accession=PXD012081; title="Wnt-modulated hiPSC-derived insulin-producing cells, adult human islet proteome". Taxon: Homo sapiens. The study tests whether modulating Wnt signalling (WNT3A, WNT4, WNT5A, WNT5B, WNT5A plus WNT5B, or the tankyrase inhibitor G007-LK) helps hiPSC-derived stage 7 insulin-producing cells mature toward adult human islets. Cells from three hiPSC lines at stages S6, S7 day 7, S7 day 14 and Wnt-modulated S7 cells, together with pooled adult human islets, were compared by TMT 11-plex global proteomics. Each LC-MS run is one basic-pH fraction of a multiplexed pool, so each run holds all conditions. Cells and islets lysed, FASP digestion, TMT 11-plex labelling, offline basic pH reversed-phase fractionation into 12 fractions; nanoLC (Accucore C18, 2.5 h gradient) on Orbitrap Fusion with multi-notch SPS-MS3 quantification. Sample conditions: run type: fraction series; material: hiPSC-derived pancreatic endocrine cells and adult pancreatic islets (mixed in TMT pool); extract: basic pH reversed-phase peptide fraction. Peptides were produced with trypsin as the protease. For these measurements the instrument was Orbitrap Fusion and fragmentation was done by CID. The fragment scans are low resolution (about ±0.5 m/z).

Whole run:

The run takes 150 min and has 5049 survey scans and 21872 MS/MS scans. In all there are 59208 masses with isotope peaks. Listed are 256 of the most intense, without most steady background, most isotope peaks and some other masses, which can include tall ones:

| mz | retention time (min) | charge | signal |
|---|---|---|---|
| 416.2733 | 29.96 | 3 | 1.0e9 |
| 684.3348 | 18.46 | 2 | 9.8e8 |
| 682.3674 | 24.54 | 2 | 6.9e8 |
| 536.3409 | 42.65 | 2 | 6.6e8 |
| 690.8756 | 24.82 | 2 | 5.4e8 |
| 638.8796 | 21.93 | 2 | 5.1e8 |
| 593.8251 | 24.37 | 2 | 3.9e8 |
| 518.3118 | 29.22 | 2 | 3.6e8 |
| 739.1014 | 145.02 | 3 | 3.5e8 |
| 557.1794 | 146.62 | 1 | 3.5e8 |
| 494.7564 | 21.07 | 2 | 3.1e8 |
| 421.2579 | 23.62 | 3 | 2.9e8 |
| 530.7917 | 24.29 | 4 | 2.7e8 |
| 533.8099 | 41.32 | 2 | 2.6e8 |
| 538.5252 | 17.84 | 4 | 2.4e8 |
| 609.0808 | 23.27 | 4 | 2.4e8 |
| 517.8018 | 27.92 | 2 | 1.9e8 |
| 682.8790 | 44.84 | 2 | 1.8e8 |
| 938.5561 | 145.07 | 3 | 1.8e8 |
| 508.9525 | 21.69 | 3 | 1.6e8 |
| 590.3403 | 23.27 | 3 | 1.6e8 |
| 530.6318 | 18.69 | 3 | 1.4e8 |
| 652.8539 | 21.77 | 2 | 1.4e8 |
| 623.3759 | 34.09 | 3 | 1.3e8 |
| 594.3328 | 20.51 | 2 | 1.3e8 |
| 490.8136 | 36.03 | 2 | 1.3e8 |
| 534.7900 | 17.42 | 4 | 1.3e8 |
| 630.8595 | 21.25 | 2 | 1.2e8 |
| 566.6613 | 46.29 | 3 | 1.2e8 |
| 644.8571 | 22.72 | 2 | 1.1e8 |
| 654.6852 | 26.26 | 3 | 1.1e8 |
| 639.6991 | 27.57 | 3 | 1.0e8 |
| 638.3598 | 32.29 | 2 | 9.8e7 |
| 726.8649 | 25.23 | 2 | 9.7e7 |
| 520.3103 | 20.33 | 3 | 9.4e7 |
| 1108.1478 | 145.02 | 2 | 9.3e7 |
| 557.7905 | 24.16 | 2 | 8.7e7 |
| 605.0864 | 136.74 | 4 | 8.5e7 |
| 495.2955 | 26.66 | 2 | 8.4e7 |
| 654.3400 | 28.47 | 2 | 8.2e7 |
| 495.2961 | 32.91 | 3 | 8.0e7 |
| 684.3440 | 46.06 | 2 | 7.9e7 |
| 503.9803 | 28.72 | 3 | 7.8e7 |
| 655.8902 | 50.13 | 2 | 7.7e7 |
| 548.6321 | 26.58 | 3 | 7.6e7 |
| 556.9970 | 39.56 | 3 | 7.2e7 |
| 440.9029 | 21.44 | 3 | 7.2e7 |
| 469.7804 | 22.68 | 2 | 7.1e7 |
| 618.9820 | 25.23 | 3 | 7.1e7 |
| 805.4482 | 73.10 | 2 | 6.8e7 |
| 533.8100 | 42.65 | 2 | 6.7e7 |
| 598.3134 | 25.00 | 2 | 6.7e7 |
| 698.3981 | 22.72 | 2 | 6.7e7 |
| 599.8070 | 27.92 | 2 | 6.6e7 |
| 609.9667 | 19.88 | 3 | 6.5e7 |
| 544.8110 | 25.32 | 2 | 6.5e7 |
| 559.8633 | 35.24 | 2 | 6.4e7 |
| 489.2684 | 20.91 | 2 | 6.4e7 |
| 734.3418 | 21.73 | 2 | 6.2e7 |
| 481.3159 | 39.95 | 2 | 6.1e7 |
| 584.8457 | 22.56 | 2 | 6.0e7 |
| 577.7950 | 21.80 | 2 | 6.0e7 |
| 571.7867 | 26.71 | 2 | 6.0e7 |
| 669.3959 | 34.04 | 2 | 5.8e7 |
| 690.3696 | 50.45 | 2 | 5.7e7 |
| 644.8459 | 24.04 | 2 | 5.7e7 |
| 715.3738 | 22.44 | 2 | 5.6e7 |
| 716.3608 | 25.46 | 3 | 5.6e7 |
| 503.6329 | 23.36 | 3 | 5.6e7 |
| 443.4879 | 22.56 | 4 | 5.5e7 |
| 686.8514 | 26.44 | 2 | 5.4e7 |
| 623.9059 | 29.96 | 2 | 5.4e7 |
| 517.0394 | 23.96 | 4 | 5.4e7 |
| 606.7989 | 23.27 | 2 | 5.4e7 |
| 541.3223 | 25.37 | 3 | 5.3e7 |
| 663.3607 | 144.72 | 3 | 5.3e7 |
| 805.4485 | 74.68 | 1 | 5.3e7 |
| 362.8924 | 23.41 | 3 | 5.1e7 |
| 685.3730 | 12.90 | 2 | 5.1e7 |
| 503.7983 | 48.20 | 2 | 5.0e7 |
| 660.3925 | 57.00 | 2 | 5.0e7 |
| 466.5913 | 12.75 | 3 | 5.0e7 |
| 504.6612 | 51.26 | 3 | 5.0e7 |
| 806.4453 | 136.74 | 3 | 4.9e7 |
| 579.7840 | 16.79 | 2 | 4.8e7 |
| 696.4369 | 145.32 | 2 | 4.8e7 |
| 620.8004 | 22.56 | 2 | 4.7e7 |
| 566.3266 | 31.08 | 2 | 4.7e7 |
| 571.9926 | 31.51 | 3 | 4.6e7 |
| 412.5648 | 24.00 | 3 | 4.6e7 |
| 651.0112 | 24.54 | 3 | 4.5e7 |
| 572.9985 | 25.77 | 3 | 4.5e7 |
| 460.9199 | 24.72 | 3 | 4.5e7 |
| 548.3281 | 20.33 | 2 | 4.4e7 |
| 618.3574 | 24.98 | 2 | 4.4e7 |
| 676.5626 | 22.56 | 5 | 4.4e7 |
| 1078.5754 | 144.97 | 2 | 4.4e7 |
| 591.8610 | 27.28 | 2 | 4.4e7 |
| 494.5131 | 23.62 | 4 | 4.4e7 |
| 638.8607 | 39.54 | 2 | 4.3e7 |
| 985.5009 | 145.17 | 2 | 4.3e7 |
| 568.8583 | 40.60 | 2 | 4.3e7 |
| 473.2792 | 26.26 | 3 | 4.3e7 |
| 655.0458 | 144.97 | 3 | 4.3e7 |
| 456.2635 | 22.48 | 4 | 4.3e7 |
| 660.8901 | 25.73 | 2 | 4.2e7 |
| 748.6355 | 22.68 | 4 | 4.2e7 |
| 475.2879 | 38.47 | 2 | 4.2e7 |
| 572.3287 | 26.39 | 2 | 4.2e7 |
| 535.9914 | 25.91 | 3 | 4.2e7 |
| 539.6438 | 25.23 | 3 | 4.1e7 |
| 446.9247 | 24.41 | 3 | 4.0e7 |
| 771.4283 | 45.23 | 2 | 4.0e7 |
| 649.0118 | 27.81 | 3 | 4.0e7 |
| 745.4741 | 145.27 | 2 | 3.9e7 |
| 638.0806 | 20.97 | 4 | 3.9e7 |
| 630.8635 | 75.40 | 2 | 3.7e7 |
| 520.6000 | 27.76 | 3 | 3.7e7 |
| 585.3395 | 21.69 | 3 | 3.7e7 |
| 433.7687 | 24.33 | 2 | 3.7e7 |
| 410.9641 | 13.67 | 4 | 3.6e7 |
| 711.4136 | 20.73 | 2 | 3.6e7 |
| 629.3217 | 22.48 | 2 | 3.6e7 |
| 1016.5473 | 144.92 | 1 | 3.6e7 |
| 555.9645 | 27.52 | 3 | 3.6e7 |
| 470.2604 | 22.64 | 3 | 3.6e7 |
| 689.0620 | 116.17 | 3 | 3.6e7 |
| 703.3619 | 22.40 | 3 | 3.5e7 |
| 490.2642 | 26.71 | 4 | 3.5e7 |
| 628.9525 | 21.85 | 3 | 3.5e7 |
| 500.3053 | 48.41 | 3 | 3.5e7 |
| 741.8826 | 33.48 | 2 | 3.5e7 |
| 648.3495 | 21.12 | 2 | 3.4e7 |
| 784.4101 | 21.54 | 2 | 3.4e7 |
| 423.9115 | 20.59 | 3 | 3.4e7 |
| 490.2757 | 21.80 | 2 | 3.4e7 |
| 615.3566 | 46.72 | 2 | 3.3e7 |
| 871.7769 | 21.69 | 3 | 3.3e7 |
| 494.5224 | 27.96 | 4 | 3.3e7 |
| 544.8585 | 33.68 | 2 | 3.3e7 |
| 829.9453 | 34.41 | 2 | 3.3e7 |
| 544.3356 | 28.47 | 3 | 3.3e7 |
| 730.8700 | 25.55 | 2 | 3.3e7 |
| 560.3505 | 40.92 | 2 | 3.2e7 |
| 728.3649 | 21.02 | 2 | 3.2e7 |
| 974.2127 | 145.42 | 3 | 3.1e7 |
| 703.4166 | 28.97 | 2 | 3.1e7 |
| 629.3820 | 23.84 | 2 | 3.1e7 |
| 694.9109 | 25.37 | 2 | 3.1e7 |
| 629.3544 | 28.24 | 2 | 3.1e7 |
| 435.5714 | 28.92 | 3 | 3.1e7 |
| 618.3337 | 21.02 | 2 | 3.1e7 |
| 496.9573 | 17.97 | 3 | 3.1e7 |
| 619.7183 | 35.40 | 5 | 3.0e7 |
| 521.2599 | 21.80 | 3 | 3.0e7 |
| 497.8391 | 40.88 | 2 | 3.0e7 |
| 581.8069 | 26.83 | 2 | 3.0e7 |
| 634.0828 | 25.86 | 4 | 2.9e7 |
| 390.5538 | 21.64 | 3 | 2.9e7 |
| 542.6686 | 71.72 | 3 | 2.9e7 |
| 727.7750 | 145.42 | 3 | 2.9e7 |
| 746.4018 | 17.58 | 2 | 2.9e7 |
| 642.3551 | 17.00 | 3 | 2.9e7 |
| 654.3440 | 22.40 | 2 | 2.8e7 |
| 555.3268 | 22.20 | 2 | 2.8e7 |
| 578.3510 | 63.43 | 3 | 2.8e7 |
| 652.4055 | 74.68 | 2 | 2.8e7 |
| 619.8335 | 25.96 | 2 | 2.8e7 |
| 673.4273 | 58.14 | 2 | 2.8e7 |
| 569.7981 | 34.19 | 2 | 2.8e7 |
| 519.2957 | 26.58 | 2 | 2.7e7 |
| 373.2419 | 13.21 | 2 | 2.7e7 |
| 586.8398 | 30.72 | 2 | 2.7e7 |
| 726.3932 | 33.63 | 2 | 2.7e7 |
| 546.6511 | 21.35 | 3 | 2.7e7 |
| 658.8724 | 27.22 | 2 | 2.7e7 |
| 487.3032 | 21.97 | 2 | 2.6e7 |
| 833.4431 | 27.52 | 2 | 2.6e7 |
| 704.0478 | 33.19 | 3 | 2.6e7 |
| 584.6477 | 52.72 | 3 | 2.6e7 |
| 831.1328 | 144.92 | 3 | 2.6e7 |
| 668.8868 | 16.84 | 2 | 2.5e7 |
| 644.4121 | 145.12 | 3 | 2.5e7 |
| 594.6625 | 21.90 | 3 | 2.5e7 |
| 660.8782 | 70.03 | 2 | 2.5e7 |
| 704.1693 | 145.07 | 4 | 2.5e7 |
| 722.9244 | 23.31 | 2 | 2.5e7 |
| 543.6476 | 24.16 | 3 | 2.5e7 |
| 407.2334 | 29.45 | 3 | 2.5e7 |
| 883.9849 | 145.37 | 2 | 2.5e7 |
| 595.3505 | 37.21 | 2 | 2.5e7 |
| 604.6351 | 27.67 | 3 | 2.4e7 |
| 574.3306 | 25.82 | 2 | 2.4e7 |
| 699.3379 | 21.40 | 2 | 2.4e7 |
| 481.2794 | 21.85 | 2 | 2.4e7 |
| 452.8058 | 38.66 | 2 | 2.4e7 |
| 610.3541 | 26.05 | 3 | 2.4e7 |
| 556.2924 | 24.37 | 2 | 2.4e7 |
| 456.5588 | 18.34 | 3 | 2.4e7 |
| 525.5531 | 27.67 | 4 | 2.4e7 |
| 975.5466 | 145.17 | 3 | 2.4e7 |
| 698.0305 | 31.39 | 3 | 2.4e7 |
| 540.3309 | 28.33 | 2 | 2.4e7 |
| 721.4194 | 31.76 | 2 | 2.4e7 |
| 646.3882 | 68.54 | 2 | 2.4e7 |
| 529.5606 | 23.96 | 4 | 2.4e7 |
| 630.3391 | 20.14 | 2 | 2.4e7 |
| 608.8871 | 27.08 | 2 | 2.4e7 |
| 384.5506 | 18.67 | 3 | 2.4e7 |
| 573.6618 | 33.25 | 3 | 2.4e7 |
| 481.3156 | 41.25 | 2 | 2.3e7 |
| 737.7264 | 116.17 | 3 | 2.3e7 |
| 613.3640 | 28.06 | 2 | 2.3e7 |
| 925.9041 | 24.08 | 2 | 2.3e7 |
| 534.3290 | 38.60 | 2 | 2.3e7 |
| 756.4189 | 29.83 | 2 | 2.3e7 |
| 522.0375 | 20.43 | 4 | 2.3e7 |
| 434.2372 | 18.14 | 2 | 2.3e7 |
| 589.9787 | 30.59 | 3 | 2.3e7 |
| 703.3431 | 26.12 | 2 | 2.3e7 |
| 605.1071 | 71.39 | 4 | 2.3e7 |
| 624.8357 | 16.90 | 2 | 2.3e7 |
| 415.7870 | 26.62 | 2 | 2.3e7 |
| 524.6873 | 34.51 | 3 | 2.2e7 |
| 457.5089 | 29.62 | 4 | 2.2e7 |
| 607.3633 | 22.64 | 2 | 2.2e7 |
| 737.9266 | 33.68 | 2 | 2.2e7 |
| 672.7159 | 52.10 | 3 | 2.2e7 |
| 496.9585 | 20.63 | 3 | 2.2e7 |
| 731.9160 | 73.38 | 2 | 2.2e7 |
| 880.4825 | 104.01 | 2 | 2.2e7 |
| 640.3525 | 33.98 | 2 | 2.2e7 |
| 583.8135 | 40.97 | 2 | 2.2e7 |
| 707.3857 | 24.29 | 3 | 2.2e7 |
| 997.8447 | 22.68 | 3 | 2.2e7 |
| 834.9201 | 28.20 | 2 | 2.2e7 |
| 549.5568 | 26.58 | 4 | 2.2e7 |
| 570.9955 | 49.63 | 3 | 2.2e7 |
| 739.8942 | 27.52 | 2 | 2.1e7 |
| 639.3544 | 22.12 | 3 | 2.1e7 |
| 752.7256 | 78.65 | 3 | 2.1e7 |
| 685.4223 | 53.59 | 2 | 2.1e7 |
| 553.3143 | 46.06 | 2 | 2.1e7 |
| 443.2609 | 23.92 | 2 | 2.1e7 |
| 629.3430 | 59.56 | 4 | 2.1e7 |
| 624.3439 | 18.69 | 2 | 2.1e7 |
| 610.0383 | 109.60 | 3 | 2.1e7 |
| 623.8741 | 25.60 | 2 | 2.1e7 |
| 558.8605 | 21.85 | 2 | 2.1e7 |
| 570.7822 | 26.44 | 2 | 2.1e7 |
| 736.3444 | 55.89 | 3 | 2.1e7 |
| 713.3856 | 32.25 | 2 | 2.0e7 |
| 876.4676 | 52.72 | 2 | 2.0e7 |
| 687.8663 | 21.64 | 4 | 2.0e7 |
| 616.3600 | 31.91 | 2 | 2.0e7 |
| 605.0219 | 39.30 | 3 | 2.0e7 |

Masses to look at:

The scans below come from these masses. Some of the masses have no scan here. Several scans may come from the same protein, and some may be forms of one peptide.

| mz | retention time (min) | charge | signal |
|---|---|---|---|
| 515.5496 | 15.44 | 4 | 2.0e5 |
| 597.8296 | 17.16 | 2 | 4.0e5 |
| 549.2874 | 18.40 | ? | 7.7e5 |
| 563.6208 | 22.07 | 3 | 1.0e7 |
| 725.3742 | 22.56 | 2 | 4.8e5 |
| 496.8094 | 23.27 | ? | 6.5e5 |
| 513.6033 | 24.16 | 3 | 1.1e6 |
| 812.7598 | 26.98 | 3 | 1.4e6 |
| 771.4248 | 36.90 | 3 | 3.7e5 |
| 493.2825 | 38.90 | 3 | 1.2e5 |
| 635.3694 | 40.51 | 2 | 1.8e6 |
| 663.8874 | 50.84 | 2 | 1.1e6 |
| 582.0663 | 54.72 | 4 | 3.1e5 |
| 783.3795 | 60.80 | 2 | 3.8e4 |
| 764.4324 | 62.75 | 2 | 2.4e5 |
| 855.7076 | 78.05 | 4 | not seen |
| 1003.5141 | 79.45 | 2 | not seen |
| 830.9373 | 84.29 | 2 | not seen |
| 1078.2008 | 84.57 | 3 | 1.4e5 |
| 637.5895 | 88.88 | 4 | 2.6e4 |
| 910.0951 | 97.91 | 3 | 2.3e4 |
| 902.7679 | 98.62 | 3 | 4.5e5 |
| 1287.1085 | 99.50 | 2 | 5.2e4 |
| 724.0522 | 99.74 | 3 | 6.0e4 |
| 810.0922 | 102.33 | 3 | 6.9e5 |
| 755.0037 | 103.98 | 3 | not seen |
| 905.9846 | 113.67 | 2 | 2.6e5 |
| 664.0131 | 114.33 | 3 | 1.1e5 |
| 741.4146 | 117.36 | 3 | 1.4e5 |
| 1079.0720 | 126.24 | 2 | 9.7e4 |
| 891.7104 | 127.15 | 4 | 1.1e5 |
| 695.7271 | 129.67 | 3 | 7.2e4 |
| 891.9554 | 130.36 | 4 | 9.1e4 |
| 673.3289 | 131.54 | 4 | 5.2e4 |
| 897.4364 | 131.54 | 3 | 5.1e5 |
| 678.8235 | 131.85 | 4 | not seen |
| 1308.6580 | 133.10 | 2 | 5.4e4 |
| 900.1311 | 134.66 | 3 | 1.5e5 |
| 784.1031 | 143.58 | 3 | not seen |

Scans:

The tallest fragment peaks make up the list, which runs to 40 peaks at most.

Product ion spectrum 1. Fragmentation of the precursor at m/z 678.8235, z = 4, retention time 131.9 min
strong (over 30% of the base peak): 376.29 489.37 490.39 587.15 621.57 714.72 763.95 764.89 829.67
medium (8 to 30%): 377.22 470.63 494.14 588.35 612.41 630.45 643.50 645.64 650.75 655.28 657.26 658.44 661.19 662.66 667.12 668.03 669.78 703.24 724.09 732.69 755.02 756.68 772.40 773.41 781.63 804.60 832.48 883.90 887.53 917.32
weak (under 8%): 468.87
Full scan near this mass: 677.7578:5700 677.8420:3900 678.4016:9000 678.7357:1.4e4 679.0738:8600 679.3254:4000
Fragment annotation:
587.15: y5
658.44: y6
470.63: y9²⁺
832.48: y16²⁺
732.69: b5
468.87: b7²⁺
887.53: b15²⁺
643.50: b4-H2O
Match: (tmt)-NVMSAFGLTDDQVSGPPSAPAEDR and a sodium ion in place of a proton (+21.982 Da), position not fixed by the fragments
Probability: 40%
Close rivals: none of these 60%

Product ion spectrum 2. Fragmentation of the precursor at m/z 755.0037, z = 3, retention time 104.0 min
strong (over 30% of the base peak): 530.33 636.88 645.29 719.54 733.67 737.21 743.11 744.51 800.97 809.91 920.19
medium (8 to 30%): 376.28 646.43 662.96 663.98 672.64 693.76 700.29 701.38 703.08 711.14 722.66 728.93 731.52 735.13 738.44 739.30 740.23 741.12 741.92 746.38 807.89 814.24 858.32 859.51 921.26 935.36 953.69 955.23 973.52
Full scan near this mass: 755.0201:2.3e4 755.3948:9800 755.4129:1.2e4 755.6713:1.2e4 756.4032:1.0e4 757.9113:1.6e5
Fragment annotation:
530.33: y4
645.29: y5
859.51: y7
973.52: y8
672.64: y11²⁺
703.08: b9²⁺
636.88: b8-H2O²⁺
744.51: b10-H2O²⁺
Match: (tmt)-WN(deam)DNC(cam)PSWNTIDPEER
Probability: 40%
Close rivals: none of these 60%

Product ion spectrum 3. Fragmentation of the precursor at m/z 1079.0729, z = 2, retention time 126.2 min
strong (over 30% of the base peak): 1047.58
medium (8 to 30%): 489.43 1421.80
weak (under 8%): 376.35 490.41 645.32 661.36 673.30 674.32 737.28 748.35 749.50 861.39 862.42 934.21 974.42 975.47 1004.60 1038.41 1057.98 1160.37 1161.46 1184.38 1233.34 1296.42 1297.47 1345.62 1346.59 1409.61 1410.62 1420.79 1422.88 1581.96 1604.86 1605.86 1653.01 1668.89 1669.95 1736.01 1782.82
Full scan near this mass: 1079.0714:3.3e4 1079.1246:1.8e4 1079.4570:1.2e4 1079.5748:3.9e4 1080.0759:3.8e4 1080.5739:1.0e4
Fragment annotation:
489.43: y2
661.36: y4
748.35: y5
861.39: y6
974.42: y7
1420.79: y11
737.28: b4
490.41: y2 M+1
749.50: y5 M+1
Match: (tmt)-EM(ox)AC(cam)PYSVLISGDIK(tmt)
Probability: 90%
Close rivals: none

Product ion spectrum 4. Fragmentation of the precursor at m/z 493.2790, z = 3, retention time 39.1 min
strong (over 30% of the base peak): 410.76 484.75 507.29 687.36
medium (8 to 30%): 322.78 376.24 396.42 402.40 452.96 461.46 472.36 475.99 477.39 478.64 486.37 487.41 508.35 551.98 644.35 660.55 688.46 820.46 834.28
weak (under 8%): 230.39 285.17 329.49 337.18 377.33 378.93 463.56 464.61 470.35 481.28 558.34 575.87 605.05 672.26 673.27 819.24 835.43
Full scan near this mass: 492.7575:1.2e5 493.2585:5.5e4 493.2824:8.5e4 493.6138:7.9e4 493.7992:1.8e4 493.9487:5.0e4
Fragment annotation:
376.24: y1
507.29: y2
644.35: y3
322.78: y3²⁺
396.42: y4²⁺
558.34: b3
687.36: b4
486.37: b6²⁺
551.98: b7²⁺
477.39: b6-H2O²⁺
487.41: p-H2O³⁺
377.33: y1 M+1
508.35: y2 M+1
688.46: b4 M+1
Match: (tmt)-VTQEFHMK(tmt)
Probability: 99%
Close rivals: none

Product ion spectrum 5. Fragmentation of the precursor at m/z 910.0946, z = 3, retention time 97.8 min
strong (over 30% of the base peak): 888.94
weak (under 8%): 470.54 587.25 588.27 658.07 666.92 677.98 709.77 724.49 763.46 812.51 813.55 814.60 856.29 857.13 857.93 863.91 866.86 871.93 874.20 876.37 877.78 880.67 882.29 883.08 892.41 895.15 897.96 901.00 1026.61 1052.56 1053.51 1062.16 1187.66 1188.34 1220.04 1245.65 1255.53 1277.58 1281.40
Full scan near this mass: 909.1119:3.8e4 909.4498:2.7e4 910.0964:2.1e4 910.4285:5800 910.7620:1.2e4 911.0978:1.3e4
Fragment annotation:
587.25: y5
658.07: y6
724.49: y14²⁺
888.94: y17²⁺
866.86: b14²⁺
1220.04: b22²⁺
1277.58: b23²⁺
Match: (tmt)-NVM(ox)SAFGLTDDQVSGPPSAPAEDR, carrying a sodium ion in place of a proton (+21.982 Da) at an undetermined site
Probability: 40%
Close rivals: none of these 60%

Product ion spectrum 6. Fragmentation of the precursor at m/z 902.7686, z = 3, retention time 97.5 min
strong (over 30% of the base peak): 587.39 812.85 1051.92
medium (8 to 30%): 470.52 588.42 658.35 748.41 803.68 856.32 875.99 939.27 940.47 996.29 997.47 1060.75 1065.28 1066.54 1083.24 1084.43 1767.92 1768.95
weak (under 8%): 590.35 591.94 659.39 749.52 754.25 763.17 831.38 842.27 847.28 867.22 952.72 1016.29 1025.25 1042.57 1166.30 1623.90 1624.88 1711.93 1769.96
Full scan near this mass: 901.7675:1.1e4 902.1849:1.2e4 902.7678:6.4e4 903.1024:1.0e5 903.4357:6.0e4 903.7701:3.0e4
Fragment annotation:
587.39: y5
658.35: y6
842.27: y8
939.27: y9
470.52: y9²⁺
996.29: y10
1083.24: y11
591.94: y12²⁺
590.35: b3
748.41: b5
1166.30: b9
1623.90: b13
812.85: b13²⁺
856.32: b14²⁺
1767.92: b15
1025.25: b18²⁺
1060.75: b19²⁺
1051.92: b19-H2O²⁺
803.68: b13-H2O²⁺ or b13-NH3²⁺
1065.28: b8 or y11-H2O
588.42: y5 M+1
659.39: y6 M+1
749.52: b5 M+1
997.47: y10 M+1
1624.88: b13 M+1
Match: (tmt)-NVM(ox)SAFGLTDDQVSGPPSAPAEDR
Probability: 99%
Close rivals: none

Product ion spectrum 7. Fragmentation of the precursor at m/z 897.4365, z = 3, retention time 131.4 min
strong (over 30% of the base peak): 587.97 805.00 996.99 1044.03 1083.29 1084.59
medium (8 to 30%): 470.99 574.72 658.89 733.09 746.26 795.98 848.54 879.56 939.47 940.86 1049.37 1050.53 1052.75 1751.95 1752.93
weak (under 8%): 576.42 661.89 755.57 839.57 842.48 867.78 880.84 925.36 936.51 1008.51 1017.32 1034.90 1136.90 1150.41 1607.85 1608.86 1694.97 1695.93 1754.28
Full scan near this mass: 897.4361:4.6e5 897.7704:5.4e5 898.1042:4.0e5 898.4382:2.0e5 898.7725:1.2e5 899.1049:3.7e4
Relative to scan 6, the neutral mass is about 16.00 Da lighter. Recurring here: that scan's y8, y9 and y11. Shifted by that mass, divided by the ion's charge: that scan's b9 to 1150.41, b13 to 1607.85, b15 to 1751.95, b18²⁺ to 1017.32, b19²⁺ to 1052.75.
Fragment annotation:
842.48: y8
939.47: y9
1083.29: y11
879.56: b6
936.51: b7
1049.37: b8
1150.41: b9
1607.85: b13
1694.97: b14
1751.95: b15
925.36: b16²⁺
1017.32: b18²⁺
1052.75: b19²⁺
1136.90: b21²⁺
1050.53: b8 M+1
1608.86: b13 M+1
1695.93: b14 M+1
1752.93: b15 M+1
Match: (tmt)-NVMSAFGLTDDQVSGPPSAPAEDR
Probability: 90%
Close rivals: none

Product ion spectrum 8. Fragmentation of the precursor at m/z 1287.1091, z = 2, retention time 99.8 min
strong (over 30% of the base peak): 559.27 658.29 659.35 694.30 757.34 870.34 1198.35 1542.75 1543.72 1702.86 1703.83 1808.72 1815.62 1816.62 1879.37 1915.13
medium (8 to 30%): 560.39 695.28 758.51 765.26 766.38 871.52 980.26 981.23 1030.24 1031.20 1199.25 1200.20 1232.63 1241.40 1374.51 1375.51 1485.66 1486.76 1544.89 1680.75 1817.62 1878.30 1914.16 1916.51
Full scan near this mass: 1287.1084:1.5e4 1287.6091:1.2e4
Fragment annotation:
694.30: y5
765.26: y6
980.26: y8
1198.35: y10
1485.66: y13
1542.75: y14
1702.86: y15
1815.62: y16
559.27: b3
658.29: b4
757.34: b5
870.34: b6
1030.24: b7
1374.51: b11
560.39: b3 M+1
659.35: b4 M+1
695.28: y5 M+1
758.51: b5 M+1
766.38: y6 M+1
871.52: b6 M+1
1199.25: y10 M+1
1486.76: y13 M+1
Match: (tmt)-EAEVVLC(cam)GGTESMSQAPYC(cam)VR at M+1
Probability: 99%
Close rivals: none

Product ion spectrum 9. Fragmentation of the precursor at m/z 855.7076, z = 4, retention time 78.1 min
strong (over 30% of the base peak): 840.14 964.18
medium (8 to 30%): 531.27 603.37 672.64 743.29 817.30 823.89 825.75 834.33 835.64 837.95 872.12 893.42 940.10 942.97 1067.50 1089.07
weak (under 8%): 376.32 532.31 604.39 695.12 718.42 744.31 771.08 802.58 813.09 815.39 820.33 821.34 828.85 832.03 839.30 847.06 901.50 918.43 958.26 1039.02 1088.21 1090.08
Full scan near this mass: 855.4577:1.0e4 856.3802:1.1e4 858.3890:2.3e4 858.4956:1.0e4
Fragment annotation:
376.32: y1
603.37: y3
718.42: y4
817.30: y5
1039.02: y13²⁺
893.42: y17³⁺
964.18: y19³⁺
531.27: b2
672.64: b8²⁺
825.75: b15³⁺
940.10: b18³⁺
743.29: b4 or y10²⁺
532.31: b2 M+1
604.39: y3 M+1
Match: (tmt)-WDPDK(tmt)AGDK(tmt)PHM(ox)QTYEVDLNK(tmt)
Probability: 99%
Close rivals: none

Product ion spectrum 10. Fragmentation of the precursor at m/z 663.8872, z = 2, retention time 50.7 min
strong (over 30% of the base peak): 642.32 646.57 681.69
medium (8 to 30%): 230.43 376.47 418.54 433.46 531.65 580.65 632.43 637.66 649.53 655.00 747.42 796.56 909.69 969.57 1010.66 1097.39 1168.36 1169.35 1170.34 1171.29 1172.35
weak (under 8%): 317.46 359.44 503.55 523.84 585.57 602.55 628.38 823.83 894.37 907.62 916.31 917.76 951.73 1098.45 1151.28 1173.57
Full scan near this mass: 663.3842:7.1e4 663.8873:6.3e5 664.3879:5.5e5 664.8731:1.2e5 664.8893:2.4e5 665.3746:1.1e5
Fragment annotation:
376.47: y1
433.46: y2
580.65: y3
681.69: y4
796.56: y5
909.69: y6
1010.66: y7
317.46: b1
418.54: b2
531.65: b3
646.57: b4
747.42: b5
951.73: b7
359.44: y1-NH3
628.38: b4-H2O
503.55: a3
655.00: p-H2O²⁺
Match: (tmt)-STLDTFGK(tmt)
Probability: 99%
Close rivals: none

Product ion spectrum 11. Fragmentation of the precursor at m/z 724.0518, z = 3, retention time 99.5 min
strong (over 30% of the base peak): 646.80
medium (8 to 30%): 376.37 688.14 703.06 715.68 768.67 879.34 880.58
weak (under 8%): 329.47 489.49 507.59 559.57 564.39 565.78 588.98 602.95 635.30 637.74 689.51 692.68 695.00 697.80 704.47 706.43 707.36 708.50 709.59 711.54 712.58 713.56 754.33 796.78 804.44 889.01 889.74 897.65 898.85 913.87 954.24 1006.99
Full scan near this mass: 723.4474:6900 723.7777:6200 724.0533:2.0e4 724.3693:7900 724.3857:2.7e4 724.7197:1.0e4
Fragment annotation:
376.37: y1
564.39: y3
635.30: y4
879.34: y6
588.98: b8²⁺
646.80: b9²⁺
695.00: b10²⁺
768.67: b11²⁺
Match: (tmt)-DRPQSSIYDPFAGMK(tmt)
Probability: 99%
Close rivals: none

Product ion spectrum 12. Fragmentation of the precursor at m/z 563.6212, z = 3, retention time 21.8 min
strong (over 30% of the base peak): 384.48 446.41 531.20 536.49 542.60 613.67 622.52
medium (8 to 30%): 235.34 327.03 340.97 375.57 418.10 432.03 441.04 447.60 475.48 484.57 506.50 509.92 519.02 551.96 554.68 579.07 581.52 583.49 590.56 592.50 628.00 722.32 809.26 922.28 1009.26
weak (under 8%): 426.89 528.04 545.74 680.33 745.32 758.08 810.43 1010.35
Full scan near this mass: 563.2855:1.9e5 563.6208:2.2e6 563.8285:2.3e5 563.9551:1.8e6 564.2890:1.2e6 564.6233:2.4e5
Fragment annotation:
722.32: y6
809.26: y7
922.28: y8
1009.26: y9
622.52: y11²⁺
446.41: b2
680.33: b4
340.97: b4²⁺
384.48: b5²⁺
441.04: b6²⁺
484.57: b7²⁺
528.04: b8²⁺
592.50: b9²⁺
628.00: b10²⁺
758.08: b12²⁺
475.48: b7-H2O²⁺
583.49: b9-H2O²⁺
418.10: a2 or y3-NH3
447.60: b2 M+1
810.43: y7 M+1
1010.35: y9 M+1
Match: (tmt)-SEPHSLSSEALM(ox)R
Probability: 99%
Close rivals: none

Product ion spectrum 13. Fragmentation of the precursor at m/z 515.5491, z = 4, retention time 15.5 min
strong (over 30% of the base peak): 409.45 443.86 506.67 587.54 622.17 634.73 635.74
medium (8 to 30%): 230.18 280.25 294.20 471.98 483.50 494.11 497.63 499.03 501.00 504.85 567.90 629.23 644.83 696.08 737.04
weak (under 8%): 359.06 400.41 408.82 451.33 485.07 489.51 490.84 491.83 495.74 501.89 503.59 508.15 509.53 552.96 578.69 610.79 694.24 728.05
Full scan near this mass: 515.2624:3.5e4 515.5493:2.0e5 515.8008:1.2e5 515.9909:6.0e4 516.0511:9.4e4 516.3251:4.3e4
Fragment annotation:
409.45: y5²⁺
644.83: y10²⁺
737.04: y12²⁺
294.20: b1²⁺
443.86: b4²⁺
622.17: b8²⁺
567.90: b10³⁺
629.23: b12³⁺
587.54: y9²⁺ or b1
Match: (tmt)-K(tmt)PSDGSPDTK(tmt)PSR
Probability: 95%
Close rivals: none

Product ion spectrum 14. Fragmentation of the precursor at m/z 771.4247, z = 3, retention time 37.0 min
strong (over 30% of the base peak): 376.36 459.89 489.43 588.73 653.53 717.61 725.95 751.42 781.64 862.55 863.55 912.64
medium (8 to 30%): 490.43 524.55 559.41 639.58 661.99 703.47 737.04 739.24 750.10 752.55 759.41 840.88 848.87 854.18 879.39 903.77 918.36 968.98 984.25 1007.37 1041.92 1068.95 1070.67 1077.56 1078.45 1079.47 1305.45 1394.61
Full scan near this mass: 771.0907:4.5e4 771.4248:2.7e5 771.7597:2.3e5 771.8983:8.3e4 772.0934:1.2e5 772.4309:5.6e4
Fragment annotation:
376.36: y1
489.43: y2
751.42: y4
879.39: y5
1394.61: y9
918.36: b4
459.89: b4²⁺
524.55: b5²⁺
653.53: b7²⁺
717.61: b8²⁺
781.64: b9²⁺
912.64: b11²⁺
854.18: b10-H2O²⁺
903.77: b11-H2O²⁺
588.73: y3 or b6²⁺
862.55: y5-NH3 or b10²⁺
490.43: y2 M+1
752.55: y4 M+1
Match: (tmt)-EK(tmt)SDEEEQQYVIK(tmt)
Probability: 99%
Close rivals: none

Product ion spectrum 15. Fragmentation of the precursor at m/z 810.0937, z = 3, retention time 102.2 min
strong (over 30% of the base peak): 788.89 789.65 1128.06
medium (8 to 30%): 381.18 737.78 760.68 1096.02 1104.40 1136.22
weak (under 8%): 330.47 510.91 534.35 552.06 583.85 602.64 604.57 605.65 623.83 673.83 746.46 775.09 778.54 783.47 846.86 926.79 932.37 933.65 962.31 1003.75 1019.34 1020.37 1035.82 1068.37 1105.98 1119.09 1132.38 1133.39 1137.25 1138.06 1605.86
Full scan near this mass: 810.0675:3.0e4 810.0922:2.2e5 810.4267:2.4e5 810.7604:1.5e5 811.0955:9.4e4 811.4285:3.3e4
Against scan 3, this peptide measures about 271.13 Da heavier. Moved by the same mass: scan 3's y2 to 760.68 (y4 here), y4 to 932.37 (y6 here), y5 to 1019.34 (y7 here), y6 to 1132.38 (y8 here).
Fragment annotation:
760.68: y4
381.18: y4²⁺
932.37: y6
1019.34: y7
1132.38: y8
1128.06: b16²⁺
788.89: y12-H2O²⁺
1020.37: y7 M+1
1133.39: y8 M+1
Match: (tmt)-EM(ox)AC(cam)PYSVLISGDIK(tmt)DR
Probability: 99%
Close rivals: none

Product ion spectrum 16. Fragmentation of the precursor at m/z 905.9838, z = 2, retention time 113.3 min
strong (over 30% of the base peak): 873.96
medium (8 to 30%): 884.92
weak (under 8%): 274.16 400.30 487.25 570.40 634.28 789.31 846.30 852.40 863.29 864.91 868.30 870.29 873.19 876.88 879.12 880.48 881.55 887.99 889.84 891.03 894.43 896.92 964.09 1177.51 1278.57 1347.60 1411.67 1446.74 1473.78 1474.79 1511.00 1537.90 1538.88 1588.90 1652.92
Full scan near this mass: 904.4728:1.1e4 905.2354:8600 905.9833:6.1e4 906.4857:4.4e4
Fragment annotation:
274.16: y2
1177.51: y11
487.25: b3
634.28: b4
1537.90: b13
896.92: p-H2O²⁺
1538.88: b13 M+1
Match: (tmt)-AVSM(ox)PSFSILGSDVR
Probability: 90%
Close rivals: none

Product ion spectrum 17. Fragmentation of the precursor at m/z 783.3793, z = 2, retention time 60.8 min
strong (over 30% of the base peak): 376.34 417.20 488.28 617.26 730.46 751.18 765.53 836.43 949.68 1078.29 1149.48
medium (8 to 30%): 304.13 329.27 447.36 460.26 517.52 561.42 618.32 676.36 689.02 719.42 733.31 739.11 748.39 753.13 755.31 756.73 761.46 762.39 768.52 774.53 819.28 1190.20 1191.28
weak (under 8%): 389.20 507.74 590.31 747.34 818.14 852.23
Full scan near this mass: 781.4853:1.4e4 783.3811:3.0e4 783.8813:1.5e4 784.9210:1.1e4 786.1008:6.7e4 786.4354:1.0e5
Fragment annotation:
376.34: y1
447.36: y2
561.42: y3
676.36: y4
836.43: y5
949.68: y6
1149.48: y8
689.02: y10²⁺
304.13: b2
417.20: b3
488.28: b4
617.26: b5
730.46: b6
389.20: a3
460.26: a4
774.53: p-H2O²⁺
618.32: b5 M+1
Match: (ac)-M(ox)NLAEIC(cam)DNAK(tmt)
Probability: 99%
Close rivals: none

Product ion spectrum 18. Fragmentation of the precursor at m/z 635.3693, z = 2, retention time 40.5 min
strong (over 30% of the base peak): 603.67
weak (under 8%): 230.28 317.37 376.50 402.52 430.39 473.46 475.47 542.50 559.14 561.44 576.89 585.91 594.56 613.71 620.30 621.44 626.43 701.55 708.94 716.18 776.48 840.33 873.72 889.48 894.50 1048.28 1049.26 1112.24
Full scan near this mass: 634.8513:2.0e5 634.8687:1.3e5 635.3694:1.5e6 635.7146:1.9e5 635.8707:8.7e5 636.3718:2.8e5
Fragment annotation:
376.50: y1
894.50: b6
626.43: p-H2O²⁺
Match: (tmt)-SIMSM(ox)VK(tmt)
Probability: 75%
Close rivals: (tmt)-SIM(ox)SMVK(tmt) 10%
The fragments leave the site open.

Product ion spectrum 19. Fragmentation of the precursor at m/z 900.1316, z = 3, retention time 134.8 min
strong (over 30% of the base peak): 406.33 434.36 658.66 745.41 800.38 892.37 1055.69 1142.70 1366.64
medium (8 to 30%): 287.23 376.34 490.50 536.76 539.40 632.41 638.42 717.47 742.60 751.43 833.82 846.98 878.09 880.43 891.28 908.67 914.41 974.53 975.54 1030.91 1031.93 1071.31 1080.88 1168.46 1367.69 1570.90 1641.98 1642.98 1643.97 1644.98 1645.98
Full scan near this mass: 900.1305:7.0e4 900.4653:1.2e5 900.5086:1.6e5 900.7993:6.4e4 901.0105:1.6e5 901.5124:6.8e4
Fragment annotation:
376.34: y1
539.40: y2
638.42: y3
751.43: y4
914.41: y5
287.23: b1
536.76: b8²⁺
1168.46: b9
742.60: b11²⁺
800.38: b12²⁺
974.53: b15²⁺
1030.91: b16²⁺
1080.88: b17²⁺
Match: (tmt)-GREGAEIEPWEDADYLVYK(tmt)
Probability: 99%
Close rivals: none

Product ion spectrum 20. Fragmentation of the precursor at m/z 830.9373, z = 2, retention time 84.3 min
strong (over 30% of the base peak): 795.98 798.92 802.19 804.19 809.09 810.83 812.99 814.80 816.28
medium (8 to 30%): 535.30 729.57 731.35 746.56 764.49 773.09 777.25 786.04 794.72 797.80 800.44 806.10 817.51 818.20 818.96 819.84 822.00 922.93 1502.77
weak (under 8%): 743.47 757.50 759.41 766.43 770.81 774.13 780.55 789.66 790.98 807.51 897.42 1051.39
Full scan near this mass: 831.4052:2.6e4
Fragment annotation:
897.42: y6
764.49: b4
746.56: b4-H2O
822.00: p-H2O²⁺
Match: (tmt)-LEEYTGTMMK(tmt)
Probability: 50%
Close rivals: none of these 50%

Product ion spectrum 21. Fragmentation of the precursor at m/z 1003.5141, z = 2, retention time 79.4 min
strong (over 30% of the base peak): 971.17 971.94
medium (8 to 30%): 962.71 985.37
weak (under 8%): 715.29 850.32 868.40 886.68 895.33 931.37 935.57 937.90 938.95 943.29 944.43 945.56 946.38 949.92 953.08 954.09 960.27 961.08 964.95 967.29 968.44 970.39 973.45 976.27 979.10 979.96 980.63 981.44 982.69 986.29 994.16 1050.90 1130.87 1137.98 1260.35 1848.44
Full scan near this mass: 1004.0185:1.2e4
Fragment annotation:
868.40: y5
981.44: y6
715.29: b4
Match: (tmt)-NAWNYM(ox)LNNYTK(tmt)
Probability: 90%
Close rivals: none

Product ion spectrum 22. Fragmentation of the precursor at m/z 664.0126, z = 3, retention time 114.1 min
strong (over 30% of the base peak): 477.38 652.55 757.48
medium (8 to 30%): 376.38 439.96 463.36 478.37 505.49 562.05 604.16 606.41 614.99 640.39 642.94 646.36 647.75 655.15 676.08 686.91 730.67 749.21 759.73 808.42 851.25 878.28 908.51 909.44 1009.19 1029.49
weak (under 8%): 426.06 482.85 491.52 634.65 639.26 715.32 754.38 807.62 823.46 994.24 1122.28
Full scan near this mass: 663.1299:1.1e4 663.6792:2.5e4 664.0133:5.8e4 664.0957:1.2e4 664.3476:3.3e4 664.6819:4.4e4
Fragment annotation:
376.38: y1
477.38: y2
640.39: y3
754.38: y4
491.52: y6²⁺
715.32: b4
878.28: b5
439.96: b5²⁺
505.49: b6²⁺
562.05: b7²⁺
676.08: b9²⁺
757.48: b10²⁺
478.37: y2 M+1
Match: (tmt)-NAWNYMLNNYTK(tmt)
Probability: 99%
Close rivals: none

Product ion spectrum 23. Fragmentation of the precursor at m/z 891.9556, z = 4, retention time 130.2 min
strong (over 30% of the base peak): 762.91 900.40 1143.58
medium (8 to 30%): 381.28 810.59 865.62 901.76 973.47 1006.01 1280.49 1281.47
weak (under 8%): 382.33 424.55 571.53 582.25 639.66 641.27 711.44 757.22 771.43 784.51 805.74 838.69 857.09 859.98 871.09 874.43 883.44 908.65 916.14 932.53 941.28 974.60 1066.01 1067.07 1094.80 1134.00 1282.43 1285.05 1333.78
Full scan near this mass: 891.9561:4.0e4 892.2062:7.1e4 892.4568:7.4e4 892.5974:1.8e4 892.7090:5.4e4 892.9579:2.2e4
Fragment annotation:
865.62: y13²⁺
1066.01: y17²⁺
771.43: b5
900.40: b6
1280.49: b10
1134.00: y19-H2O²⁺
1281.47: b10 M+1
Match: (tmt)-LLDSLEPPGEPGPSTN(deam)IPENDTVDGREEK(tmt)
Probability: 50%
Close rivals: none of these 50%

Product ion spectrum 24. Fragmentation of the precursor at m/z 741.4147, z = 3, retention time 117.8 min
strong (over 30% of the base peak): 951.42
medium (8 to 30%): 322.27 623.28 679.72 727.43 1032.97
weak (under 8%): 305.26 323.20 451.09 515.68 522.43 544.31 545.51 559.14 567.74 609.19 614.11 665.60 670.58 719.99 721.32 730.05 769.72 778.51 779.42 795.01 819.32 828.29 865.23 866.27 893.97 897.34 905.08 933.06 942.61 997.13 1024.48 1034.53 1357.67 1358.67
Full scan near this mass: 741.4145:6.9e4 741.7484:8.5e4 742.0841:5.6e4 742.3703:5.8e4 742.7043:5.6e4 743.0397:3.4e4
Fragment annotation:
322.27: y2
865.23: y7
623.28: b7²⁺
1357.67: b8
679.72: b8²⁺
778.51: b10²⁺
951.42: b13²⁺
1024.48: b14²⁺
1358.67: b8 M+1
Match: (tmt)-EALK(tmt)ESQLPTVMDFR
Probability: 99%
Close rivals: none

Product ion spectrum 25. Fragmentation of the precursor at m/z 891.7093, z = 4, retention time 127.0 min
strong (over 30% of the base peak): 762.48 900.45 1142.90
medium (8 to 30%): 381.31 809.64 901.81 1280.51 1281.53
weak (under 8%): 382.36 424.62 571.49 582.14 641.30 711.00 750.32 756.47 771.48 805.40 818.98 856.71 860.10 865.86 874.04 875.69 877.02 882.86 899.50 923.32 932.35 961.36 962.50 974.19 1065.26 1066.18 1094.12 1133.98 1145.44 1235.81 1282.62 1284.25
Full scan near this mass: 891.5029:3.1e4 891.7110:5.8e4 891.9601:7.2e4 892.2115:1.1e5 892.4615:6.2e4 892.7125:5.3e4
Fragment annotation:
865.86: y13²⁺
1094.12: y18²⁺
1142.90: y19²⁺
762.48: y19³⁺
1284.25: y22²⁺
771.48: b5
900.45: b6
1280.51: b10
974.19: b17²⁺
809.64: y12²⁺ or b14²⁺
1281.53: b10 M+1
Match: (tmt)-LLDSLEPPGEPGPSTNIPENDTVDGREEK(tmt)
Probability: 99%
Close rivals: none

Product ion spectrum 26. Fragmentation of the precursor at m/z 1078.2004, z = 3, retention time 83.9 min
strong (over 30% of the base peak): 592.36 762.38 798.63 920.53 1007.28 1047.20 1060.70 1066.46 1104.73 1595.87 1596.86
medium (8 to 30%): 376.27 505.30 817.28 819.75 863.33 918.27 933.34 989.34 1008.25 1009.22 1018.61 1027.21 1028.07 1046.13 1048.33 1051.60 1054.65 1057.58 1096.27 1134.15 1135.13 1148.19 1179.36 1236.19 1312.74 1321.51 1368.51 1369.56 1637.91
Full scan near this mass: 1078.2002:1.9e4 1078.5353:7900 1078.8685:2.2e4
Fragment annotation:
376.27: y1
505.30: y2
592.36: y3
762.38: y5
863.33: y6
920.53: y7
1007.28: y8
1179.36: y10
1637.91: y14
819.75: y14²⁺
933.34: y16²⁺
817.28: b6
918.27: b7
1047.20: b8
1368.51: b11
1595.87: b13
798.63: b13²⁺
1027.21: b17²⁺
1236.19: b22²⁺
1321.51: b24²⁺
989.34: y8-H2O
1018.61: b17-H2O²⁺
1104.73: b19-H2O²⁺
1148.19: b20-H2O²⁺
1008.25: y8 M+1
1048.33: b8 M+1
1369.56: b11 M+1
1596.86: b13 M+1
Match: (tmt)-ASVNSETESSFNINENTTASGTGLSEK(tmt)
Probability: 99%
Close rivals: none

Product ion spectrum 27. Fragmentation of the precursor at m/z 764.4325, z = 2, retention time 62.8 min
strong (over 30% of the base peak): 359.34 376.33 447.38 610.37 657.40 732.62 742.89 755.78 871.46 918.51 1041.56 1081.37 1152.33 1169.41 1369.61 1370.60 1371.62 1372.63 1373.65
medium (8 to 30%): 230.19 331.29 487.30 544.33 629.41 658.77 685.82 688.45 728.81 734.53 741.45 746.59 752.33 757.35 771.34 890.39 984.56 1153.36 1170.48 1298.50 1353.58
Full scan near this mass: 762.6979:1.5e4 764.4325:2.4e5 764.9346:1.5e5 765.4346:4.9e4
Fragment annotation:
376.33: y1
447.38: y2
610.37: y3
757.35: y4
871.46: y5
984.56: y6
1041.56: y7
1169.41: y8
359.34: b1
487.30: b2
544.33: b3
657.40: b4
771.34: b5
918.51: b6
1081.37: b7
331.29: a1
629.41: a4
890.39: a6
755.78: p-H2O²⁺
1170.48: y8 M+1
Match: (tmt)-EQGLNFYAK(tmt)
Probability: 99%
Close rivals: none

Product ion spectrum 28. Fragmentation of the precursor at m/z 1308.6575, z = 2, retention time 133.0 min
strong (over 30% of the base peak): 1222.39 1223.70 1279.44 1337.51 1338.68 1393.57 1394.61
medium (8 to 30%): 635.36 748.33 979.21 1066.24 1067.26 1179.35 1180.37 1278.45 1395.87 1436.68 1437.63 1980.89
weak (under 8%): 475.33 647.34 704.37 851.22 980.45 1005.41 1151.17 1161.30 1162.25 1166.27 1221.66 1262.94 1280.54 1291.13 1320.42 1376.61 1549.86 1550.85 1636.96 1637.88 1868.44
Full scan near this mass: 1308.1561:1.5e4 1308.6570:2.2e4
Fragment annotation:
635.36: y3
748.33: y4
1005.41: y6
1222.39: y8
1337.51: y9
1436.68: y10
1549.86: y11
647.34: b4
704.37: b5
851.22: b6
979.21: b7
1066.24: b8
1179.35: b9
1278.45: b10
1393.57: b11
1980.89: b16
1320.42: y9-NH3
1161.30: b9-H2O
1376.61: b11-NH3
1162.25: b9-H2O M+1
1437.63: y10 M+1
1550.85: y11 M+1
Match: (tmt)-LC(cam)GSGFQSIVN(deam)GC(cam)QEIC(cam)VK(tmt) at M+1
Probability: 90%
Close rivals: none

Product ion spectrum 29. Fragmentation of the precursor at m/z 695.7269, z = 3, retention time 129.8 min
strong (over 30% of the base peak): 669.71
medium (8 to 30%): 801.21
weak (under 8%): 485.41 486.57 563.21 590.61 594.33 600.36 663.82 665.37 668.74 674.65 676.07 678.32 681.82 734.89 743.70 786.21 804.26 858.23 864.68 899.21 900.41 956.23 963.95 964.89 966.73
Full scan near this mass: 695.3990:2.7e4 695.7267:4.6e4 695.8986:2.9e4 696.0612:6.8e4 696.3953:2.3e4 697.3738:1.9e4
Fragment annotation:
485.41: y4
899.21: y8
743.70: b11²⁺
801.21: b12²⁺
858.23: b13²⁺
956.23: b15²⁺
486.57: y4 M+1
Match: (tmt)-QIFSVILRPSDDNPVR
Probability: 99%
Close rivals: none

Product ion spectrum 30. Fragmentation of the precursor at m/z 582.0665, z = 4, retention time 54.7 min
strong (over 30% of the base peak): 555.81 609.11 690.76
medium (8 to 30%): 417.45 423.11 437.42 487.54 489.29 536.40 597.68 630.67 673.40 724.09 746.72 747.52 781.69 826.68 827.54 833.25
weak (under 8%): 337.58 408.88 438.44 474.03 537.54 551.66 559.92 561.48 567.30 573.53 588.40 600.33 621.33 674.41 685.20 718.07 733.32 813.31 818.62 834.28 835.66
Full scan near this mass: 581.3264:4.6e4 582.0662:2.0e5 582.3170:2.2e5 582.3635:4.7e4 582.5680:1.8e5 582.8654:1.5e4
Fragment annotation:
437.42: y3
536.40: y4
673.40: y5
833.25: y6
417.45: y6²⁺
474.03: y7²⁺
423.11: b4²⁺
609.11: b7²⁺
690.76: b8²⁺
597.68: b11³⁺
630.67: b12³⁺
826.68: b4-H2O
487.54: b5²⁺ or b3
438.44: y3 M+1
537.54: y4 M+1
674.41: y5 M+1
834.28: y6 M+1
Match: (tmt)-ASVK(tmt)EQDYLC(cam)HVYVR
Probability: 99%
Close rivals: none

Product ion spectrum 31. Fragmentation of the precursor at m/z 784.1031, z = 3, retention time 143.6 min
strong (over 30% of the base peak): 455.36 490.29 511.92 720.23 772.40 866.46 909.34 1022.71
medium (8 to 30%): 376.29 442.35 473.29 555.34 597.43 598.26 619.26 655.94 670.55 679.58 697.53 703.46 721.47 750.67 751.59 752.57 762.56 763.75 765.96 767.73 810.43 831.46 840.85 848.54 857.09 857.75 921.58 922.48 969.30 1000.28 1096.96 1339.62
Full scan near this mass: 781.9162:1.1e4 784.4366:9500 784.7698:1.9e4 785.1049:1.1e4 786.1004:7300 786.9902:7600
Fragment annotation:
376.29: y1
490.29: y2
619.26: y3
720.23: y4
848.54: y5
442.35: b2
697.53: b5
810.43: b6
909.34: b7
455.36: b7²⁺
1022.71: b8
511.92: b8²⁺
555.34: b9²⁺
1339.62: b11
670.55: b11²⁺
866.46: b14²⁺
473.29: y2-NH3
831.46: y5-NH3
655.94: y9-H2O²⁺
Match: (tmt)-VLPASLVISDDYQTENK(tmt)
Probability: 99%
Close rivals: none

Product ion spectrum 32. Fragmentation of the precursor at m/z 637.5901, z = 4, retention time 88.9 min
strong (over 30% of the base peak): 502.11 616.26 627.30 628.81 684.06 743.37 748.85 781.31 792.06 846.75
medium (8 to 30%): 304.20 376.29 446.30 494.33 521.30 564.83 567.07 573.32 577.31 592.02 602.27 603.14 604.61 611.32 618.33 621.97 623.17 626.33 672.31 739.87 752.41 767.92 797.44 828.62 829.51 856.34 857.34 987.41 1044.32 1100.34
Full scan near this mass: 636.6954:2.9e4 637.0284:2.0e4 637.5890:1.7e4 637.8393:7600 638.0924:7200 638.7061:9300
Fragment annotation:
304.20: y2
446.30: y5²⁺
627.30: y8²⁺
684.06: y9²⁺
752.41: y10²⁺
502.11: y10³⁺
781.31: y11²⁺
846.75: y12²⁺
564.83: y12³⁺
602.27: y13³⁺
573.32: b3
672.31: b4
743.37: b5
856.34: b6
987.41: b7
748.85: b16³⁺
792.06: b17³⁺
Match: (tmt)-ITEVALMGHLSC(cam)DTK(tmt)EER
Probability: 99%
Close rivals: none

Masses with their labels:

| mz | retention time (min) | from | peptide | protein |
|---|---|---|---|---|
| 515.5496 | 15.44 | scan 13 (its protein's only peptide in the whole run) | (tmt)-K(tmt)PSDGSPDTK(tmt)PSR | PRCC (rests on one peptide) |
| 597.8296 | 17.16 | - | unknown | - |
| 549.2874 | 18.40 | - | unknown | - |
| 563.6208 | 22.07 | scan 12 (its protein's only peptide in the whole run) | (tmt)-SEPHSLSSEALM(ox)R | DIABLO (rests on one peptide) |
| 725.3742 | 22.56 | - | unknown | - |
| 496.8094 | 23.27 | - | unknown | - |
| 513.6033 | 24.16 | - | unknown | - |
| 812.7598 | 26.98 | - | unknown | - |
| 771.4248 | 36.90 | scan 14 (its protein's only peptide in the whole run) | (tmt)-EK(tmt)SDEEEQQYVIK(tmt) | ZNF451 (rests on one peptide) |
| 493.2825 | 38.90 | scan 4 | (tmt)-VTQEFHMK(tmt) | APOB |
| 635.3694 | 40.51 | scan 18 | (tmt)-SIMSM(ox)VK(tmt) (site uncertain) | OGA |
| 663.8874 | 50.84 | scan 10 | (tmt)-STLDTFGK(tmt) | PECR |
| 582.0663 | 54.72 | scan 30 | (tmt)-ASVK(tmt)EQDYLC(cam)HVYVR | YKT6 |
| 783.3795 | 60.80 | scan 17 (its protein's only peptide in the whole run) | (ac)-M(ox)NLAEIC(cam)DNAK(tmt) | KATNAL1 (rests on one peptide) |
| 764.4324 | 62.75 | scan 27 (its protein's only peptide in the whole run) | (tmt)-EQGLNFYAK(tmt) | OGFRL1 (rests on one peptide) |
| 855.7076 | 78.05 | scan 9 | (tmt)-WDPDK(tmt)AGDK(tmt)PHM(ox)QTYEVDLNK(tmt) | SDHB |
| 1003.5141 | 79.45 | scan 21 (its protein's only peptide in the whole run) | (tmt)-NAWNYM(ox)LNNYTK(tmt) | MSMO1 (rests on one peptide) |
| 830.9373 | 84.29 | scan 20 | (tmt)-LEEYTGTMMK(tmt) (uncertain) | SCGN, if the peptide is right |
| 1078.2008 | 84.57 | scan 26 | (tmt)-ASVNSETESSFNINENTTASGTGLSEK(tmt) | RNMT |
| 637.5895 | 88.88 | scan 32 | (tmt)-ITEVALMGHLSC(cam)DTK(tmt)EER | APOB |
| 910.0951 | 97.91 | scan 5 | (tmt)-NVM(ox)SAFGLTDDQVSGPPSAPAEDR + a sodium ion in place of a proton (+21.982 Da) (site open) (only a guess) | TFG, if the peptide is right |
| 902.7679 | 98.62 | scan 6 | (tmt)-NVM(ox)SAFGLTDDQVSGPPSAPAEDR | TFG |
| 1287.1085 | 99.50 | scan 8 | (tmt)-EAEVVLC(cam)GGTESMSQAPYC(cam)VR at M+1 | ACAA2 |
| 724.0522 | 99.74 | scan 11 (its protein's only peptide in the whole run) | (tmt)-DRPQSSIYDPFAGMK(tmt) | PIK3AP1 (rests on one peptide) |
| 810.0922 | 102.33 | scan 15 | (tmt)-EM(ox)AC(cam)PYSVLISGDIK(tmt)DR | FAM98B |
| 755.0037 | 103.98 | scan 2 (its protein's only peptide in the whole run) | (tmt)-WN(deam)DNC(cam)PSWNTIDPEER (only a guess) | CAPN2, if the peptide is right (rests on one peptide) |
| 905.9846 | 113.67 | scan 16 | (tmt)-AVSM(ox)PSFSILGSDVR | APOB |
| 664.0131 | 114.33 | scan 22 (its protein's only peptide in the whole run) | (tmt)-NAWNYMLNNYTK(tmt) | MSMO1 (rests on one peptide) |
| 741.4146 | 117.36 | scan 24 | (tmt)-EALK(tmt)ESQLPTVMDFR | APOB |
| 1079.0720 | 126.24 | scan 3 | (tmt)-EM(ox)AC(cam)PYSVLISGDIK(tmt) | FAM98B |
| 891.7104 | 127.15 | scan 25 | (tmt)-LLDSLEPPGEPGPSTNIPENDTVDGREEK(tmt) | TFG |
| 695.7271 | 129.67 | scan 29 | (tmt)-QIFSVILRPSDDNPVR | POLR3A |
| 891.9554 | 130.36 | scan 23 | (tmt)-LLDSLEPPGEPGPSTN(deam)IPENDTVDGREEK(tmt) (only a guess) | TFG, if the peptide is right |
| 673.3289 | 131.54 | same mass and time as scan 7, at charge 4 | (tmt)-NVMSAFGLTDDQVSGPPSAPAEDR | TFG |
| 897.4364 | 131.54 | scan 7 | (tmt)-NVMSAFGLTDDQVSGPPSAPAEDR | TFG |
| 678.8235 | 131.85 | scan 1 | (tmt)-NVMSAFGLTDDQVSGPPSAPAEDR with a sodium ion in place of a proton (+21.982 Da) (unlocalised) (only a guess) | TFG, if the peptide is right |
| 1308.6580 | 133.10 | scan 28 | (tmt)-LC(cam)GSGFQSIVN(deam)GC(cam)QEIC(cam)VK(tmt) at M+1 | ACAA2 |
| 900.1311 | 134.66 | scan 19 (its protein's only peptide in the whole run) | (tmt)-GREGAEIEPWEDADYLVYK(tmt) | USP6NL (rests on one peptide) |
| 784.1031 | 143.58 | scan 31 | (tmt)-VLPASLVISDDYQTENK(tmt) | TTI2 |

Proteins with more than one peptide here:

- Scans 3 and 15: 2 peptides of Protein FAM98B (FAM98B, Q52LJ0). These scans cover residues 90-106 of its 433 residues.
- Scans 4, 16, 24 and 32: 4 peptides of Apolipoprotein B-100 (APOB, P04114). These scans cover residues 617-631, 1101-1118, 3277-3291 and 4178-4185 of its 4563 residues.
- Scans 6, 7 and 25: 2 peptides of Protein TFG (TFG, Q92734). These scans cover residues 119-147 and 180-203 of its 400 residues. Scans 1, 5 and 23 may belong here too.
- Scans 8 and 28: 2 peptides of 3-ketoacyl-CoA thiolase, mitochondrial (ACAA2, P42765). These scans cover residues 91-130 of its 397 residues.